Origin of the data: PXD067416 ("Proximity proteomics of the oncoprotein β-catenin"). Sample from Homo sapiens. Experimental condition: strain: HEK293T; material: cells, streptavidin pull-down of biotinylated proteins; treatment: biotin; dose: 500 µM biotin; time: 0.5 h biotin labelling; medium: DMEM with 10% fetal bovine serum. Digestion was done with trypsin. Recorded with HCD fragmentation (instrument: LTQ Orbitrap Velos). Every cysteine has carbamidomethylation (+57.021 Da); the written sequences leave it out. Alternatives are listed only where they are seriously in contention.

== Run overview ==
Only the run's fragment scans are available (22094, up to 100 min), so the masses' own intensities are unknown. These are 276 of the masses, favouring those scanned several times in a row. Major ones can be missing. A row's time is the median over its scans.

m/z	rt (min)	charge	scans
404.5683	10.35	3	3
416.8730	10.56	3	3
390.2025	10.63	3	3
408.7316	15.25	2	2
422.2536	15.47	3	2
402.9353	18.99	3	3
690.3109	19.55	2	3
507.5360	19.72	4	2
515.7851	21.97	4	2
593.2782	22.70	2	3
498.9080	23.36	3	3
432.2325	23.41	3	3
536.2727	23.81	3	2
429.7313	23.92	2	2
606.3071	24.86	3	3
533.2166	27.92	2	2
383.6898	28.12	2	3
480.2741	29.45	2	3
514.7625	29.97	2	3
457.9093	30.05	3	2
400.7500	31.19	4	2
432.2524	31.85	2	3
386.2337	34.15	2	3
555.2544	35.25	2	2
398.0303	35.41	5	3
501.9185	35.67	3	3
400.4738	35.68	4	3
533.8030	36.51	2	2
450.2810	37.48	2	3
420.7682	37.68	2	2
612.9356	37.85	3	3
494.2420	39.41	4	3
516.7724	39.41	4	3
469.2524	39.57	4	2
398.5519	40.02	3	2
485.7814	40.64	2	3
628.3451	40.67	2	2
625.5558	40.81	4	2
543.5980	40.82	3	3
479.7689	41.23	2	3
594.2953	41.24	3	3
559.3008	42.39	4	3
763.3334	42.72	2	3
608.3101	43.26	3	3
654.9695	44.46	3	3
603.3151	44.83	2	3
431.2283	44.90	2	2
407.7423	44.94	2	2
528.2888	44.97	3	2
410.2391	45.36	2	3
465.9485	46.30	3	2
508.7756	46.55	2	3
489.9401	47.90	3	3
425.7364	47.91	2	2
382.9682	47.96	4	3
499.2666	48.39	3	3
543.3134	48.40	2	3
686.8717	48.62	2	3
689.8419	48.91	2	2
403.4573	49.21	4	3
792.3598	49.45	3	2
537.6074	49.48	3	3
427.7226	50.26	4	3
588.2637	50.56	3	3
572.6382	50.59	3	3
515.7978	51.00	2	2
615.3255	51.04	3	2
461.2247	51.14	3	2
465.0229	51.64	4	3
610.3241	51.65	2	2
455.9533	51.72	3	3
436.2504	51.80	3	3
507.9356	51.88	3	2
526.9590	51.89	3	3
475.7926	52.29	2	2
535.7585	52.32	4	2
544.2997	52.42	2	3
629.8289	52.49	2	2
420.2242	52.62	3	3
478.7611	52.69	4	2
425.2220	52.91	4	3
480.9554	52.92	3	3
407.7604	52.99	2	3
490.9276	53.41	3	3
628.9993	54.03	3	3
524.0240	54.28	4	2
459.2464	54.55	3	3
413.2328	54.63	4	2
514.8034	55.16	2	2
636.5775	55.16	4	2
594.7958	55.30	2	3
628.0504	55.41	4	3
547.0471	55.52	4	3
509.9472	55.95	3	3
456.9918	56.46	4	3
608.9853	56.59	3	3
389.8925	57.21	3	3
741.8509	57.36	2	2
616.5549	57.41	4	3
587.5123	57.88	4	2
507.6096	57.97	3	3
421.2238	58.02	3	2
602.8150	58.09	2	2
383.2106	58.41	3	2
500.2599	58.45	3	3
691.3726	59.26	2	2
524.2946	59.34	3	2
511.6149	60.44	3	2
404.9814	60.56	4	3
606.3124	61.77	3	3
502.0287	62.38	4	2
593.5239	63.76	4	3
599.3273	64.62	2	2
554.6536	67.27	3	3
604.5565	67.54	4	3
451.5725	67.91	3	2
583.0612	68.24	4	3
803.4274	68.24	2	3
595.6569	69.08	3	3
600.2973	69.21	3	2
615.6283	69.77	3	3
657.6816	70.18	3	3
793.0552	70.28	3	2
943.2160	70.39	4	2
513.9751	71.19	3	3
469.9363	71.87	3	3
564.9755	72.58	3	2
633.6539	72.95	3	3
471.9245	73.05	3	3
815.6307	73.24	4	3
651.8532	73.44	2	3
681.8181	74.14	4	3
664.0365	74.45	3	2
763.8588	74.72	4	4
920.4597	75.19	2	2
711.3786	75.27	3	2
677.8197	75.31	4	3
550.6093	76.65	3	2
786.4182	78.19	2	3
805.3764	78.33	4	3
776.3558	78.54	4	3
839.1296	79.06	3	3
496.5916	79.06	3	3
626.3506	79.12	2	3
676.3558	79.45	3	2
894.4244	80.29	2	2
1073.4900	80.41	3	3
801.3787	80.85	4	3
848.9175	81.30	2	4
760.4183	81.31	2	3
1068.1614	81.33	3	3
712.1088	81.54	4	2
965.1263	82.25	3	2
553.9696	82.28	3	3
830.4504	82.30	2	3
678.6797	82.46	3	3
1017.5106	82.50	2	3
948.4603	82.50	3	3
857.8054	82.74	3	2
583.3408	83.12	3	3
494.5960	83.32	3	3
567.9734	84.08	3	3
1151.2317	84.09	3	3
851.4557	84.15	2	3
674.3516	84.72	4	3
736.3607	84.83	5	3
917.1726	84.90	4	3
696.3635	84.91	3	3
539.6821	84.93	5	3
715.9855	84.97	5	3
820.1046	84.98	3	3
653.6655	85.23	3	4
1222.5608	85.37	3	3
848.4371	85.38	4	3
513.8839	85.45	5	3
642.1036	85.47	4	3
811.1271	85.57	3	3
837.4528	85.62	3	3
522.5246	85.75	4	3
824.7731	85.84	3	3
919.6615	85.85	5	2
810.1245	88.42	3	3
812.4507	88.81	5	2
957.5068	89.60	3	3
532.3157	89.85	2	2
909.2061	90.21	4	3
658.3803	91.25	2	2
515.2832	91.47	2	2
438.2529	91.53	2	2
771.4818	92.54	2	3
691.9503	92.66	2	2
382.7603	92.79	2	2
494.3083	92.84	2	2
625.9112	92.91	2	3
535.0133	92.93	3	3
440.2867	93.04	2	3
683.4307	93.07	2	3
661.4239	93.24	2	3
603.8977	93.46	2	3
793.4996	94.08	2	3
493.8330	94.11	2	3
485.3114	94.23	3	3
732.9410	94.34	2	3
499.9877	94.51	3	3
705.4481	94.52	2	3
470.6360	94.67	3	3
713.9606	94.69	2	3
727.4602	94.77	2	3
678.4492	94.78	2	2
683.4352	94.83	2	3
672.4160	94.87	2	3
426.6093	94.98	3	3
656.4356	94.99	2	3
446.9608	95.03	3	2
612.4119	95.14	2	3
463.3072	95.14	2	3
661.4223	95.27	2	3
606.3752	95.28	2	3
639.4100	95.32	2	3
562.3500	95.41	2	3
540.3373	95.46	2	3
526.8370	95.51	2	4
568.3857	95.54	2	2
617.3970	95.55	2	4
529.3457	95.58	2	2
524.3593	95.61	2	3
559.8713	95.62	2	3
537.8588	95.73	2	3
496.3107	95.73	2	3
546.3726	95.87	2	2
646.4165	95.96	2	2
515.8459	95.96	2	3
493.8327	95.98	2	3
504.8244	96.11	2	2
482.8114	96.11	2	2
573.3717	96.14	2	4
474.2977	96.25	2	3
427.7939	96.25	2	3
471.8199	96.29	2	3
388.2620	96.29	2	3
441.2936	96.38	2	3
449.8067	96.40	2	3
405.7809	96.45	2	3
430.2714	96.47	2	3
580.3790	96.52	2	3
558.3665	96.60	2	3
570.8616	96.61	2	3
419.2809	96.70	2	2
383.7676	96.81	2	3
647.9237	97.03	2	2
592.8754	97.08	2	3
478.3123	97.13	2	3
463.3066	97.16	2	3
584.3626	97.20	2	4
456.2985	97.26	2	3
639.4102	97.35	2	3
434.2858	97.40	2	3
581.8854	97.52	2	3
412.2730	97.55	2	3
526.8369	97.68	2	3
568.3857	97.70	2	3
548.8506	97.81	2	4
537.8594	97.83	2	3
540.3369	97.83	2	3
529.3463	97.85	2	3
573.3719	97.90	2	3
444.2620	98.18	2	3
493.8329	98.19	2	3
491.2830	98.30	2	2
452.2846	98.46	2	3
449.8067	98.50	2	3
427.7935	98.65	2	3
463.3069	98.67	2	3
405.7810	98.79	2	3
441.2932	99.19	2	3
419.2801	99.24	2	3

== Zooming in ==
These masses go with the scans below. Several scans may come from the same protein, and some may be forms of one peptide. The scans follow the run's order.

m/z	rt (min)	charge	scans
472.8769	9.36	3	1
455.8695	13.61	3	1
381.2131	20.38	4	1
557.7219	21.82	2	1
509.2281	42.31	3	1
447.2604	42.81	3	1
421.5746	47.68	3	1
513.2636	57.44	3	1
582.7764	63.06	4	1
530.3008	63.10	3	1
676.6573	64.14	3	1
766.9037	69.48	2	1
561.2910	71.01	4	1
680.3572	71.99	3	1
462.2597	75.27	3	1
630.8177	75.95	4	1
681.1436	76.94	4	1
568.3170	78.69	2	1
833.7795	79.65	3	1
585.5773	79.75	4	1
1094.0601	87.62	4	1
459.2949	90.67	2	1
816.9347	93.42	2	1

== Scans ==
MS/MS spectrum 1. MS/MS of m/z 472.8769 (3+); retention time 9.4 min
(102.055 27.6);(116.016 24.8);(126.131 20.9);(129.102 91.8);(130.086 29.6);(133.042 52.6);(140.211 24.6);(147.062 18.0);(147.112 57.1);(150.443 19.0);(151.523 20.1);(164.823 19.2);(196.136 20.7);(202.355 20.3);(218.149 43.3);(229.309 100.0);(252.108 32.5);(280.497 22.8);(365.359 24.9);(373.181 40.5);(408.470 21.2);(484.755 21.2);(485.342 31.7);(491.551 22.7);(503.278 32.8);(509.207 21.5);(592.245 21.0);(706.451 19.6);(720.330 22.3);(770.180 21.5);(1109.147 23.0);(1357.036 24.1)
First choice: NHEAGTSGCGIDAK - strong, 90%
Source protein: Centrosomal protein of 170 kDa (CEP170, Q5SW79)
Peak labels: y1+ (147.112) | y2+ (218.149) | y5+ (503.278) | y7+ (720.330) | b2+ (252.108) | b5+ (509.207) | y1-H2O+ (129.102) | y1-NH3+ (130.086) | b6-H2O+ (592.245) | Imm-E (102.055) | Imm-C(cam) (133.042)

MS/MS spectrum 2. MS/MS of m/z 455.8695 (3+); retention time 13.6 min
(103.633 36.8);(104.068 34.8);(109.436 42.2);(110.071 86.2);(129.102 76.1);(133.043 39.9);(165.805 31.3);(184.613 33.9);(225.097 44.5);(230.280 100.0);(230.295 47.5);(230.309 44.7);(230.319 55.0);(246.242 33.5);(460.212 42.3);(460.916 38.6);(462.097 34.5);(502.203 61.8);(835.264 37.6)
First choice: SHYNINCNSTR - weak, 60%
Source protein: Protein diaphanous homolog 3 (DIAPH3, Q9NSV4), if the peptide is right
Peak labels: b2+ (225.097) | b4+ (502.203) | y4-NH3+ (460.212) | Imm-H (110.071) | Imm-C(cam) (133.043)

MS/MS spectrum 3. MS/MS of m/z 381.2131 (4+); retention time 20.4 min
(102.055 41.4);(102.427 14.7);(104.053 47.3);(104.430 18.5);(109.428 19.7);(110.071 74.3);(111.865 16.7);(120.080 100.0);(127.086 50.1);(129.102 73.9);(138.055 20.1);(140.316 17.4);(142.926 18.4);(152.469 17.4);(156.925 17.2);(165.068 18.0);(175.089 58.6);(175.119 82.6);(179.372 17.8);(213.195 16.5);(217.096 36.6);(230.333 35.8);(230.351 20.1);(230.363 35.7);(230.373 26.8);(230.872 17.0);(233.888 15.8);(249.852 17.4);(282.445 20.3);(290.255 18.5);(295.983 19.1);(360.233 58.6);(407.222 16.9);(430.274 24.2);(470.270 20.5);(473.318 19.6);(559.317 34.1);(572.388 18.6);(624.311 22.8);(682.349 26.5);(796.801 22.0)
First choice: LRAEPDHMVLGKR - very strong, 99%
Source protein: Isoleucine--tRNA ligase, cytoplasmic (IARS1, P41252)
Peak labels: y1+ (175.119) | y3+ (360.233) | y4+ (473.318) | y5+ (572.388) | b4+ (470.270) | b6+ (682.349) | b2-NH3++ (127.086) | Imm-E (102.055) | Imm-M (104.053) | Imm-H (110.071)

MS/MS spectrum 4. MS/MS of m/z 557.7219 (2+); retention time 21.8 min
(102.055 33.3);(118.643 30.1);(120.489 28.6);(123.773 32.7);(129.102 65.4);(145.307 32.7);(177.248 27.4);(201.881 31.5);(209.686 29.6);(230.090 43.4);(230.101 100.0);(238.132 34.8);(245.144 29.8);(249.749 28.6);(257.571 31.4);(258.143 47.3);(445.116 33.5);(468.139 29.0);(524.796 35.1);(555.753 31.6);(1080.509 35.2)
First choice: no reliable match

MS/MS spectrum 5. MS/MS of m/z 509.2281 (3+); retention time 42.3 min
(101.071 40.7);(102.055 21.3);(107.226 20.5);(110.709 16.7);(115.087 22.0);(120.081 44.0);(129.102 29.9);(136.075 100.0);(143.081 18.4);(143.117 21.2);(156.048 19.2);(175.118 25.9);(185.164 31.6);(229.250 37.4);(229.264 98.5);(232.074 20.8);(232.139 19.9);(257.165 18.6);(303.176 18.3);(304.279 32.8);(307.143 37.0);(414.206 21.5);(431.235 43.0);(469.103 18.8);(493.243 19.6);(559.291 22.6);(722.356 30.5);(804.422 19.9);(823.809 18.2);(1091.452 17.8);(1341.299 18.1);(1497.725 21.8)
First choice: SGDACIAEYQQAGR - strong, 90%
Source protein: Bifunctional ligase/repressor BirA (birA, P06709, Escherichia coli), a common contaminant
Peak labels: y1+ (175.118) | y2+ (232.139) | y3+ (303.176) | y4+ (431.235) | y5+ (559.291) | y6+ (722.356) | y4-NH3+ (414.206) | Imm-Q (101.071) | Imm-E (102.055) | Imm-Y (136.075)

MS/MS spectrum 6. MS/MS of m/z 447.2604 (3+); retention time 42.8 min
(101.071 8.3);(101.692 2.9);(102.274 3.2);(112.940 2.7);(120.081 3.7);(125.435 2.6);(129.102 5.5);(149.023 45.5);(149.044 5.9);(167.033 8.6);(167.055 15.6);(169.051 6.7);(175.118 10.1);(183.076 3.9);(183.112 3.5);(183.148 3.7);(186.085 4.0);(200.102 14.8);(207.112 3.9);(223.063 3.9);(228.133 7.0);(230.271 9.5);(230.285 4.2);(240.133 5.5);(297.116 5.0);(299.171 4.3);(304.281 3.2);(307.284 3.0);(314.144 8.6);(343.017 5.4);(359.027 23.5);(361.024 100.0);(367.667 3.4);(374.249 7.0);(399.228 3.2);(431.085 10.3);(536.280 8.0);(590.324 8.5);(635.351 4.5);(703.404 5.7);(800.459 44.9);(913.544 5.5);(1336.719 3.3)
First choice: INAQLPLTDKAR - very strong, 99%
Source protein: Dephospho-CoA kinase domain-containing protein (DCAKD, Q8WVC6)
Peak labels: y1+ (175.118) | y3+ (374.249) | y5+ (590.324) | y6+ (703.404) | y7+ (800.459) | y8+ (913.544) | b2+ (228.133) | b3+ (299.171) | int NAQ (314.144) | Imm-Q (101.071)

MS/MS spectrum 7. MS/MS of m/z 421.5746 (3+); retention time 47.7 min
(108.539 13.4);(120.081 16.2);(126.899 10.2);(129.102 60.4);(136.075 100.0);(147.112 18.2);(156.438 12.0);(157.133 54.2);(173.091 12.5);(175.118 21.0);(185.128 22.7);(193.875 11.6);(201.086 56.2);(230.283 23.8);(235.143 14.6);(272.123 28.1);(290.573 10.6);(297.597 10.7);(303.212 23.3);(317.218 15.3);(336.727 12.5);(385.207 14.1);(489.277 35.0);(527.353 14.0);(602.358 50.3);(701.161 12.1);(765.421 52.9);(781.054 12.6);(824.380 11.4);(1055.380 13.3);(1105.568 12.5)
First choice: LAEALYIADRK - very strong, 99%
Source protein: SNW domain-containing protein 1 (SNW1, Q13573)
Peak labels: y1+ (147.112) | y2+ (303.212) | y4+ (489.277) | y5+ (602.358) | y6+ (765.421) | b2+ (185.128) | b4+ (385.207) | y1-H2O+ (129.102) | a2+ (157.133) | int AE-CO (173.091) | int AE (201.086) | int AEA (272.123) | Imm-Y (136.075)

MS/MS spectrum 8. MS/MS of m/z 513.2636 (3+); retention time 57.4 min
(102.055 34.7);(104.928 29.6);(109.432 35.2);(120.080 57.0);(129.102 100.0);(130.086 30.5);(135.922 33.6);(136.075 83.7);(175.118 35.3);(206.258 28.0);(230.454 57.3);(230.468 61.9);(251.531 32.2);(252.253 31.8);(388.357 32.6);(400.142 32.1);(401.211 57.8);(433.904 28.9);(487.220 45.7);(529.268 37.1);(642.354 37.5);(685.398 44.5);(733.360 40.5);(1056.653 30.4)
First choice: TRNDVFYLQPER - very strong, 99%
Source protein: Zinc finger MYM-type protein 3 (ZMYM3, Q14202)
Peak labels: y1+ (175.118) | y3+ (401.211) | y4+ (529.268) | y5+ (642.354) | b4+ (487.220) | b6+ (733.360) | Imm-E (102.055) | Imm-F (120.080) | Imm-Y (136.075)

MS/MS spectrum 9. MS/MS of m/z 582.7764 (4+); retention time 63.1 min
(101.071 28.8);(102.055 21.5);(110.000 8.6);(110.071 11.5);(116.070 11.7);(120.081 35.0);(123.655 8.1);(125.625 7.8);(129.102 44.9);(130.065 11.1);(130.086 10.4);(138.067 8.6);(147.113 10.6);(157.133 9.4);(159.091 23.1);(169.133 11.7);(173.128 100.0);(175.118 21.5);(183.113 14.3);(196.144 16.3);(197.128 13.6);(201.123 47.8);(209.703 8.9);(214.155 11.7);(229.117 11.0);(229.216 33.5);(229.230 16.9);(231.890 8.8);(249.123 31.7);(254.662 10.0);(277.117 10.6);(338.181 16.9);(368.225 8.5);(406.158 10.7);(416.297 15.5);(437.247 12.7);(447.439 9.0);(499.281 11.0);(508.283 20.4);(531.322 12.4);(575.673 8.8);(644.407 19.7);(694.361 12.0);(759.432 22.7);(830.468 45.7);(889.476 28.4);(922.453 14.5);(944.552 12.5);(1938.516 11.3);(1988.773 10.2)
First choice: LDQANHSCENSELADLDKLR - strong, 90%
Source protein: Enhancer of polycomb homolog 2 (EPC2, Q52LR7)
Peak labels: y1+ (175.118) | y3+ (416.297) | y4+ (531.322) | y5+ (644.407) | y6+ (759.432) | y7+ (830.468) | b2+ (229.117) | a2+ (201.123) | Imm-Q (101.071) | Imm-E (102.055) | Imm-H (110.071)

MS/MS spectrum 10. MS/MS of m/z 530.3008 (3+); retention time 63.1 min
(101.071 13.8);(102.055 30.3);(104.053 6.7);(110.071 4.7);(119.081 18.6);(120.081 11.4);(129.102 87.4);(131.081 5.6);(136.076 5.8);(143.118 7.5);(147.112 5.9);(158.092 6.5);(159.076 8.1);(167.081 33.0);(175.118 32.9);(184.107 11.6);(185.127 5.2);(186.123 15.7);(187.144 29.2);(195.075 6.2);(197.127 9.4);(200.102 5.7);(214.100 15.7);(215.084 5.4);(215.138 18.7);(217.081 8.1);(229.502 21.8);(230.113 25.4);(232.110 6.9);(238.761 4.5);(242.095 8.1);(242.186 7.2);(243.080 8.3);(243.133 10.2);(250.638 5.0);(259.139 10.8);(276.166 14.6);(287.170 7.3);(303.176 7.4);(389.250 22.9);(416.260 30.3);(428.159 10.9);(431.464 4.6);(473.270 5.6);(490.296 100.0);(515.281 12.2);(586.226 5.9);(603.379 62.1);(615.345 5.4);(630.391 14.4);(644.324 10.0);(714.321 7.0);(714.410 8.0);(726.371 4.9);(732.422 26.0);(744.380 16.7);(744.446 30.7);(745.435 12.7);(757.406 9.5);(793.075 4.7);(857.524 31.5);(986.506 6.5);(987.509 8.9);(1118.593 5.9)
First choice: TQLKGSELEITLTR - very strong, 99%
Source protein: Isoleucine--tRNA ligase, cytoplasmic (IARS1, P41252)
Peak labels: y1+ (175.118) | y2+ (276.166) | y3+ (389.250) | y4+ (490.296) | y5+ (603.379) | y6+ (732.422) | y10+ (1118.593) | b2+ (230.113) | b6+ (615.345) | b7+ (744.380) | b9+ (986.506) | y1-NH3+ (158.092) | y2-NH3+ (259.139) | y3-H2O++ (186.123) | y4-NH3+ (473.270) | y6-H2O+ (714.410) | b7-H2O+ (726.371) | Imm-Q (101.071) | Imm-E (102.055)

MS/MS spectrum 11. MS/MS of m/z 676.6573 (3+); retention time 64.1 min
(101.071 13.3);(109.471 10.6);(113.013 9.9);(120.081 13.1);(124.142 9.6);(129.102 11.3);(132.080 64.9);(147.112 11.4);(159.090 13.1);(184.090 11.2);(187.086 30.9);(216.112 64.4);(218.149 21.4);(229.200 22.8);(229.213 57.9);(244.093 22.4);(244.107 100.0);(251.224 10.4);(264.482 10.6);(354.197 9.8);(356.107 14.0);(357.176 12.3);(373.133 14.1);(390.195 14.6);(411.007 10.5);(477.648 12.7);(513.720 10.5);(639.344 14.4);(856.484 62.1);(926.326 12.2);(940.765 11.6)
First choice: GWLDQEDQEAPLQKGDAK - strong, 90%
Source protein: MAP7 domain-containing protein 3 (MAP7D3, Q8IWC1)
Peak labels: y1+ (147.112) | y2+ (218.149) | y4+ (390.195) | y8+ (856.484) | b2+ (244.107) | y1-H2O+ (129.102) | y4-NH3++ (187.086) | a2+ (216.112) | int DQ (244.093) | int LDQ (357.176) | int DQE (373.133) | int PLQKGD (639.344) | Imm-Q (101.071) | Imm-W (159.090)

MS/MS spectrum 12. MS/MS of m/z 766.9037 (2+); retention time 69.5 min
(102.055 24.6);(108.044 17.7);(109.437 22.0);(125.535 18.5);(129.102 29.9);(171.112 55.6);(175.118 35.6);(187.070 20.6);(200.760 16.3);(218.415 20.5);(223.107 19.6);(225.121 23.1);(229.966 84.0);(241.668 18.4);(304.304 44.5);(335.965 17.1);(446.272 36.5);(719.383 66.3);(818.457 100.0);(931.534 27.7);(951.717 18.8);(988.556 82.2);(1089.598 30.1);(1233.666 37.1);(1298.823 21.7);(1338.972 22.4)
First choice: IGEGSTGIVCIATVR - very strong, 99%
Source protein: Serine/threonine-protein kinase PAK 4 (PAK4, O96013)
Peak labels: y1+ (175.118) | y4+ (446.272) | y6+ (719.383) | y7+ (818.457) | y8+ (931.534) | y9+ (988.556) | y10+ (1089.598) | y12+ (1233.666) | b2+ (171.112) | int GE (187.070) | Imm-E (102.055)

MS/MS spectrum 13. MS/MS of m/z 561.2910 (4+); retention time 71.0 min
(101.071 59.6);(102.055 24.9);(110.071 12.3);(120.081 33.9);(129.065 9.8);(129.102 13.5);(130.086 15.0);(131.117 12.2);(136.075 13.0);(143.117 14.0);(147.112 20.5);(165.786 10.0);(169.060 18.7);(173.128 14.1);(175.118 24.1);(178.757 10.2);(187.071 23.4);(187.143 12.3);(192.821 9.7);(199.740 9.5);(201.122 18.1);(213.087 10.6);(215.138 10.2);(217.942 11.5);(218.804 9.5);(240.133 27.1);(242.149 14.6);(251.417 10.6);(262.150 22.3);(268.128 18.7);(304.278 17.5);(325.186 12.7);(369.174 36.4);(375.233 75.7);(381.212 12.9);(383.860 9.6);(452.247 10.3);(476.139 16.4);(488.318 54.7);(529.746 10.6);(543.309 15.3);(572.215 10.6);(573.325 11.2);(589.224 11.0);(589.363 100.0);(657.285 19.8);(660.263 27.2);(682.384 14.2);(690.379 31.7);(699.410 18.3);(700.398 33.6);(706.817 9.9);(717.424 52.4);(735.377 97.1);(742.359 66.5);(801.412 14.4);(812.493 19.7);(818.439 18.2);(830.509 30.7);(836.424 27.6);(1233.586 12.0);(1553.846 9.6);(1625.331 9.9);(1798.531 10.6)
First choice: SYRPTHPDCQAVLQTLLSR - very strong, 99%
Source protein: Trinucleotide repeat-containing gene 6B protein (TNRC6B, Q9UPQ9)
Peak labels: y1+ (175.118) | y2+ (262.150) | y3+ (375.233) | y4+ (488.318) | y5+ (589.363) | y6+ (717.424) | y7+ (830.509) | b6+ (742.359) | b11++ (657.285) | b12++ (706.817) | y6-H2O+ (699.410) | y6-NH3+ (700.398) | y7-H2O+ (812.493) | int PDCQA (572.215) | Imm-Q (101.071) | Imm-H (110.071) | Imm-Y (136.075)

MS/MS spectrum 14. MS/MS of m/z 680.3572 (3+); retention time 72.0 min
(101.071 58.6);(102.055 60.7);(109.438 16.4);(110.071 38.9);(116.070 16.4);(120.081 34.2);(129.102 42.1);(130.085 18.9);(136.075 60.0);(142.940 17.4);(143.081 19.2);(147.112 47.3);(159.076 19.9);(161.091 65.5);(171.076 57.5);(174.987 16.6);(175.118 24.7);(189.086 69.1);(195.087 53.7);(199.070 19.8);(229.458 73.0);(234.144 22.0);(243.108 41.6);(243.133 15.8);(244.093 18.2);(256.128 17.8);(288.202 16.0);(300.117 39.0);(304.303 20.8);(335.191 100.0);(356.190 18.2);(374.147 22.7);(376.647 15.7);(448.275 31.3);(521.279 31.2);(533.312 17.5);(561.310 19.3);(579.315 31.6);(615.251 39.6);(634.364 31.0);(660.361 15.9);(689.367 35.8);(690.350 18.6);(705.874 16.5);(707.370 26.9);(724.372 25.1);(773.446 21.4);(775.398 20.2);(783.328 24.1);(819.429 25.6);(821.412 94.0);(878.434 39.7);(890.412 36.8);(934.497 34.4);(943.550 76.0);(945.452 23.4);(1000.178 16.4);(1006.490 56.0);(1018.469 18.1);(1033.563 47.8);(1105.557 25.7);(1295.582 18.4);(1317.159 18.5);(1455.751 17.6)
First choice: TSEPLHNVQVLNQMITSK - very strong, 99%
Source protein: Mitotic checkpoint serine/threonine-protein kinase BUB1 (BUB1, O43683)
Peak labels: y1+ (147.112) | y2+ (234.144) | y3+ (335.191) | y4+ (448.275) | y5+ (579.315) | y6+ (707.370) | y7+ (821.412) | y8+ (934.497) | y9+ (1033.563) | b2+ (189.086) | b8+ (878.434) | b9+ (1006.490) | b10+ (1105.557) | y1-H2O+ (129.102) | y1-NH3+ (130.085) | y5-H2O+ (561.310) | y6-H2O+ (689.367) | y6-NH3+ (690.350) | b2-H2O+ (171.076) | b3-H2O+ (300.117) | a2+ (161.091) | int NQ (243.108) | int LNQ (356.190) | int NQM (374.147) | Imm-Q (101.071) | Imm-E (102.055) | Imm-H (110.071)
Further peaks fit a co-eluting peptide: HAVVNLINYQDDAELATR, 3+, precursor 681.35. Ions: y1+ (175.118) | b5+ (521.279) | b6+ (634.364) | y6+ (660.361) | y8+ (890.412) | y9+ (1018.469) | y11+ (1295.582)

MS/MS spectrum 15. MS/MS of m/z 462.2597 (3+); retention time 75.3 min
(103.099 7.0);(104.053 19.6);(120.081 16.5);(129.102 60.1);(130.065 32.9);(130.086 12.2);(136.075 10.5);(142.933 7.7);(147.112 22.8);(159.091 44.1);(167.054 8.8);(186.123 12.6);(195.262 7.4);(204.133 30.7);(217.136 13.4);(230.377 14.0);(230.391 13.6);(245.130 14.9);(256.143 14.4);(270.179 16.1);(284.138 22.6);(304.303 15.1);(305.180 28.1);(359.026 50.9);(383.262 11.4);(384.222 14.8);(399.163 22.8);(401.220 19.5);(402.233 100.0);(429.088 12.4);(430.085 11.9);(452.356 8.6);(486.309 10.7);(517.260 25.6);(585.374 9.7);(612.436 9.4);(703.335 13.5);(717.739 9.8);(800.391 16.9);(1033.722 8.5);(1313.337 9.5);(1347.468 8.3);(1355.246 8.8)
First choice: VKIMLPWDPTGK - very strong, 99%
Source protein: Small ribosomal subunit protein uS3 (RPS3, P23396)
Peak labels: y1+ (147.112) | y2+ (204.133) | y3+ (305.180) | y4+ (402.233) | y5+ (517.260) | y6+ (703.335) | y7+ (800.391) | b5+ (585.374) | y1-H2O+ (129.102) | y1-NH3+ (130.086) | y2-H2O+ (186.123) | y4-H2O+ (384.222) | int IM-CO (217.136) | int IM (245.130) | int PW-CO (256.143) | int PW (284.138) | int PWD (399.163) | int KIML (486.309) | Imm-M (104.053) | Imm-W (159.091)

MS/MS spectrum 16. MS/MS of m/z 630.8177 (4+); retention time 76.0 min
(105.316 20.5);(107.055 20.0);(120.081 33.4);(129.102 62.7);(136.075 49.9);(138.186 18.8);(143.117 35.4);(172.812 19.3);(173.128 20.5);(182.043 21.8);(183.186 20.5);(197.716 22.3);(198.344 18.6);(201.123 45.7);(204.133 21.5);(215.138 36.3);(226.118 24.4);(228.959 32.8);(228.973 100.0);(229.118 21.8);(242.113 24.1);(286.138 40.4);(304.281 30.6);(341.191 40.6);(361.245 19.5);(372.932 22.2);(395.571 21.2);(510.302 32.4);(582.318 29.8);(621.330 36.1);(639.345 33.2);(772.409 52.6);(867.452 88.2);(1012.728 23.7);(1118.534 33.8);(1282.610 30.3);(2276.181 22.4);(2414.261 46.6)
First choice: [Acetyl]-SKGPAVGIDLGTTYSCVGVFQHGK - strong, 90%
Source protein: Heat shock cognate 71 kDa protein (HSPA8, P11142)
Peak labels: y2+ (204.133) | y3+ (341.191) | y7+ (772.409) | y10+ (1118.534) | b6+ (582.318) | b7+ (639.345) | b9+ (867.452) | y1-H2O+ (129.102) | b7-H2O+ (621.330) | int GPA (226.118) | int GID (286.138) | Imm-F (120.081) | Imm-Y (136.075)

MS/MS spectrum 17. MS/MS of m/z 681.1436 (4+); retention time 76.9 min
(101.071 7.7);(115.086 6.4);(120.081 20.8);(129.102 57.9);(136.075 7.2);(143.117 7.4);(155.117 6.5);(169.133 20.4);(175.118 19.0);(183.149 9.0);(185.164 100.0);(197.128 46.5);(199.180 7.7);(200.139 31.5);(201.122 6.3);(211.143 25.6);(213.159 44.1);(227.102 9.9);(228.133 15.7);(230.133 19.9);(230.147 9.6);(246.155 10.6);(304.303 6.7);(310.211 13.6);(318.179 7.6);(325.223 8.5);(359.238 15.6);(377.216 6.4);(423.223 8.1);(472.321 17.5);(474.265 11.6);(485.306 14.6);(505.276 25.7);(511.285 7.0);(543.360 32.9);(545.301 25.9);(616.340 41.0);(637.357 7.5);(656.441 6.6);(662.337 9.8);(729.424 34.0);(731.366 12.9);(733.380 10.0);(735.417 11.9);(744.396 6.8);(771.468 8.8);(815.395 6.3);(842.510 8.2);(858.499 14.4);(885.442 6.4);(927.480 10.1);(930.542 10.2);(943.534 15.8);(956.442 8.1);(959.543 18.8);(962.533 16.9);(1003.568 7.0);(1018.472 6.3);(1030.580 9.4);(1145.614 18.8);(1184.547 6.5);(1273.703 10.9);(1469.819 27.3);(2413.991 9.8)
First choice: IVFTKQPEPVIPVKDATSDLAIIAR - very strong, 99%
Source protein: Pre-mRNA-splicing factor ATP-dependent RNA helicase PRP16 (DHX38, Q92620)
Peak labels: y1+ (175.118) | y2+ (246.155) | y3+ (359.238) | y4+ (472.321) | y5+ (543.360) | y6+ (656.441) | y7+ (771.468) | y8+ (858.499) | y9+ (959.543) | y10+ (1030.580) | y11+ (1145.614) | y12+ (1273.703) | y12++ (637.357) | y14+ (1469.819) | y14++ (735.417) | b2+ (213.159) | a2+ (185.164) | int PVI (310.211) | int PVK (325.223) | int FTK (377.216) | int PEPV (423.223) | int FTKQ (505.276) | int PVKDA (511.285) | Imm-Q (101.071) | Imm-F (120.081)

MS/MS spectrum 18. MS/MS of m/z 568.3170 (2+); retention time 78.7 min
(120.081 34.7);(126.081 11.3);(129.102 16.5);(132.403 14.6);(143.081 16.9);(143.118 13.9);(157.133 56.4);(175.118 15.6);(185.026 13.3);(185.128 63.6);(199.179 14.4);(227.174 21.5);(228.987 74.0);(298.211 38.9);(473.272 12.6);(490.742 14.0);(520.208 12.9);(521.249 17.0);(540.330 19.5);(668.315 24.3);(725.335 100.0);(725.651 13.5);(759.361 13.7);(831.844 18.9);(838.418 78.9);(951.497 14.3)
First choice: ALILGFMAGSR - very strong, 99%
Source protein: Negative elongation factor A (NELFA, Q9H3P2)
Peak labels: y1+ (175.118) | y5+ (521.249) | y6+ (668.315) | y7+ (725.335) | y8+ (838.418) | y9+ (951.497) | b2+ (185.128) | b3+ (298.211) | a2+ (157.133) | int LI-CO (199.179) | int LI (227.174) | Imm-F (120.081)

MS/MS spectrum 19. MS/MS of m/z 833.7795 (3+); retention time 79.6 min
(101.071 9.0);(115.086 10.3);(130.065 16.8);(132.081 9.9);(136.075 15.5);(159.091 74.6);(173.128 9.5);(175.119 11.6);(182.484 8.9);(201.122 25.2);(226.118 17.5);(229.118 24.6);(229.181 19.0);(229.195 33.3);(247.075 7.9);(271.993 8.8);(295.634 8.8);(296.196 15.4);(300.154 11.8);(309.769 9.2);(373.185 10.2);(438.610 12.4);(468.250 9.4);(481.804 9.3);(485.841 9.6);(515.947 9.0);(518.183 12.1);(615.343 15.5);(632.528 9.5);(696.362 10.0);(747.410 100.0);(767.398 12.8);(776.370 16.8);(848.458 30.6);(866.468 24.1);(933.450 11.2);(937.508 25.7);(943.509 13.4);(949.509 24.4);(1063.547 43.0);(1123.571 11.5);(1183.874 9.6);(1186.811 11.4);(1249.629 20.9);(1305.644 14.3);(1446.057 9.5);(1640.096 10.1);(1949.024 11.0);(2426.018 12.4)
First choice: ISLPGGQKIDAVAWNTTPYQLAR - strong, 90%
Source protein: Threonine--tRNA ligase, mitochondrial (TARS2, Q9BW92)
Peak labels: y1+ (175.119) | y6+ (747.410) | y7+ (848.458) | y8+ (949.509) | y9+ (1063.547) | y10+ (1249.629) | b2+ (201.122) | b3-H2O+ (296.196) | b15-NH3++ (767.398) | a2+ (173.128) | int ID (229.118) | int IDA (300.154) | Imm-Q (101.071) | Imm-Y (136.075) | Imm-W (159.091)

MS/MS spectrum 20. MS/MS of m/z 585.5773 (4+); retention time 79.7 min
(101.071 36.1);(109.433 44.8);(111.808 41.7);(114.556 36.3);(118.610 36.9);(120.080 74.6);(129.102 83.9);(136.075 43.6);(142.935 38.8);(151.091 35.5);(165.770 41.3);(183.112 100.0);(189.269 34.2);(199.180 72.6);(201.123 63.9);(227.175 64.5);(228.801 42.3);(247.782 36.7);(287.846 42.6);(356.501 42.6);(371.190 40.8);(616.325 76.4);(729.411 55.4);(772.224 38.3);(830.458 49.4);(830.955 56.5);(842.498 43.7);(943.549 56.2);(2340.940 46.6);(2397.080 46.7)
First choice: unknown

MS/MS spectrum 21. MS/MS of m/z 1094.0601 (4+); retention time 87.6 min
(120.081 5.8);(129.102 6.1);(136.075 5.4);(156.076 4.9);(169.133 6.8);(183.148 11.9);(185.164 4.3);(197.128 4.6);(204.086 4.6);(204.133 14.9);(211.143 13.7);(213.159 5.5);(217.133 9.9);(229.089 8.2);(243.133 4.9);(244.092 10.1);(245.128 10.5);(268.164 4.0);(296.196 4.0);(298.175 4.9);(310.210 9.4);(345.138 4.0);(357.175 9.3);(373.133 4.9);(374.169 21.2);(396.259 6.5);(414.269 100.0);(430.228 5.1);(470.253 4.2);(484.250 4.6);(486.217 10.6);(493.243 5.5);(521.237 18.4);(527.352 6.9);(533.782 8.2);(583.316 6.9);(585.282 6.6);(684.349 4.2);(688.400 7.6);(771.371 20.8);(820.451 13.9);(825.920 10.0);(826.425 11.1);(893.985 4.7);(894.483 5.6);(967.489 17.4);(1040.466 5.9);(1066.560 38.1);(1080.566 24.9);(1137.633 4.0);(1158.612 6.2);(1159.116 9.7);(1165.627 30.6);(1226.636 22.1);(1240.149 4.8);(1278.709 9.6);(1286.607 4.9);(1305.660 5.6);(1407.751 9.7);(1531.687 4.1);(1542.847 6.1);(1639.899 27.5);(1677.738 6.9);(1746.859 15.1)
First choice: SAIRDNNPVVVLENELMYGVPFEFPPEAQSKDFLIPIGK - strong, 90%
Source protein: Pyruvate dehydrogenase E1 component subunit beta, mitochondrial (PDHB, P11177)
Peak labels: y2+ (204.133) | y4+ (414.269) | y5+ (527.352) | y14+ (1542.847) | y15+ (1639.899) | y15++ (820.451) | y16++ (893.985) | y19++ (1080.566) | y21++ (1158.612) | y22++ (1240.149) | y23++ (1305.660) | b7+ (771.371) | b9+ (967.489) | b9++ (484.250) | b10+ (1066.560) | b10++ (533.782) | b11+ (1165.627) | b11++ (583.316) | b12+ (1278.709) | b13+ (1407.751) | b15++ (825.920) | y1-H2O+ (129.102) | y4-H2O+ (396.259) | a11+ (1137.633) | int PV-CO (169.133) | int IP-CO (183.148) | int VL-CO (185.164) | int PV (197.128) | int IP (211.143) | int VL (213.159) | int PF-CO (217.133) | int LE (243.133) | int EN (244.092) | int PF (245.128) | int PIG (268.164) | int PVV (296.196) | int LEN (357.175) | int ENE (373.133) | int ELM (374.169) | int LENE (486.217) | int PFEF (521.237) | Imm-F (120.081) | Imm-Y (136.075) | b15++ 13C (826.425) | y16++ 13C (894.483) | y21++ 13C (1159.116)
Further peaks fit a co-eluting peptide: SLPIVFDEFVDMDFGTGAVK, 2+, precursor 1094.03. Ions: b3+ (298.175) | y10+ (1040.466) | y12+ (1286.607) | y15+ (1677.738)

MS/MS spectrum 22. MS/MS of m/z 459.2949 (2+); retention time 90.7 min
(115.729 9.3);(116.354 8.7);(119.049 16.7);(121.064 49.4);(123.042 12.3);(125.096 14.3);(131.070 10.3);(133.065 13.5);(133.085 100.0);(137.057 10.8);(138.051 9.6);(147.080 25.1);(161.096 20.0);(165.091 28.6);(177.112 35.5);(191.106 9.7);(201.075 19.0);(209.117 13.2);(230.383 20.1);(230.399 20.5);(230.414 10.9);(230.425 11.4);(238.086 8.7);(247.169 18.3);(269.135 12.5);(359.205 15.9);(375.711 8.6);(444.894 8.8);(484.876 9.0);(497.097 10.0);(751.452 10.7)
First choice: no confident match

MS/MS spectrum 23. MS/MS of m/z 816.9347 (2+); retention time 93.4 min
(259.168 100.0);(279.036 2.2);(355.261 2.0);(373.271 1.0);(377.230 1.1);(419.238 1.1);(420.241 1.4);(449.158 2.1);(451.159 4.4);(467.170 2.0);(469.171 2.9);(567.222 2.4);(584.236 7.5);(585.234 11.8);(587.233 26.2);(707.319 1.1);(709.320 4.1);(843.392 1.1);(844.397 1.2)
First choice: ALGEVDILLTWM[Oxidation]QK - weak, 60%
Source protein: Interleukin-24 (IL24, Q13007), if the peptide is right
Peak labels: y5+ (709.320)

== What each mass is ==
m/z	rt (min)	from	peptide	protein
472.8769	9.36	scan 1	NHEAGTSGCGIDAK	CEP170
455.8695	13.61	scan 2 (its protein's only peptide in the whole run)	SHYNINCNSTR (uncertain)	DIAPH3, if the peptide is right (rests on one peptide)
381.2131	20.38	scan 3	LRAEPDHMVLGKR	IARS1
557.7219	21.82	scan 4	not assigned	-
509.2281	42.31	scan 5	SGDACIAEYQQAGR	birA of Escherichia coli, a contaminant
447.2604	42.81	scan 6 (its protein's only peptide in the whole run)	INAQLPLTDKAR	DCAKD (rests on one peptide)
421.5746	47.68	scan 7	LAEALYIADRK	SNW1
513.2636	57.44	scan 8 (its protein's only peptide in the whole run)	TRNDVFYLQPER	ZMYM3 (rests on one peptide)
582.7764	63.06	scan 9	LDQANHSCENSELADLDKLR	EPC2
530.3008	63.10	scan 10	TQLKGSELEITLTR	IARS1
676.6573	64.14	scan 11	GWLDQEDQEAPLQKGDAK	MAP7D3
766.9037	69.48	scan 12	IGEGSTGIVCIATVR	PAK4
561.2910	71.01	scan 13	SYRPTHPDCQAVLQTLLSR	TNRC6B
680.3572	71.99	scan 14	TSEPLHNVQVLNQMITSK	BUB1
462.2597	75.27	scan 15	VKIMLPWDPTGK	RPS3
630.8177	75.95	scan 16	[Acetyl]-SKGPAVGIDLGTTYSCVGVFQHGK	HSPA8
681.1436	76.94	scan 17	IVFTKQPEPVIPVKDATSDLAIIAR	DHX38
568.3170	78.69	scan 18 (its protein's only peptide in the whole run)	ALILGFMAGSR	NELFA (rests on one peptide)
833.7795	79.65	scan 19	ISLPGGQKIDAVAWNTTPYQLAR	TARS2
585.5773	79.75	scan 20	not assigned	-
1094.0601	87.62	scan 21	SAIRDNNPVVVLENELMYGVPFEFPPEAQSKDFLIPIGK	PDHB
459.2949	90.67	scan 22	not assigned	-
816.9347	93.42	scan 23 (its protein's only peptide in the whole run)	ALGEVDILLTWM[Oxidation]QK (uncertain)	IL24, if the peptide is right (rests on one peptide)

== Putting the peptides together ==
- Scans 3 and 10: 2 peptides of Isoleucine--tRNA ligase, cytoplasmic (IARS1, P41252). These scans cover residues 892-904 and 1058-1071 of its 1262 residues.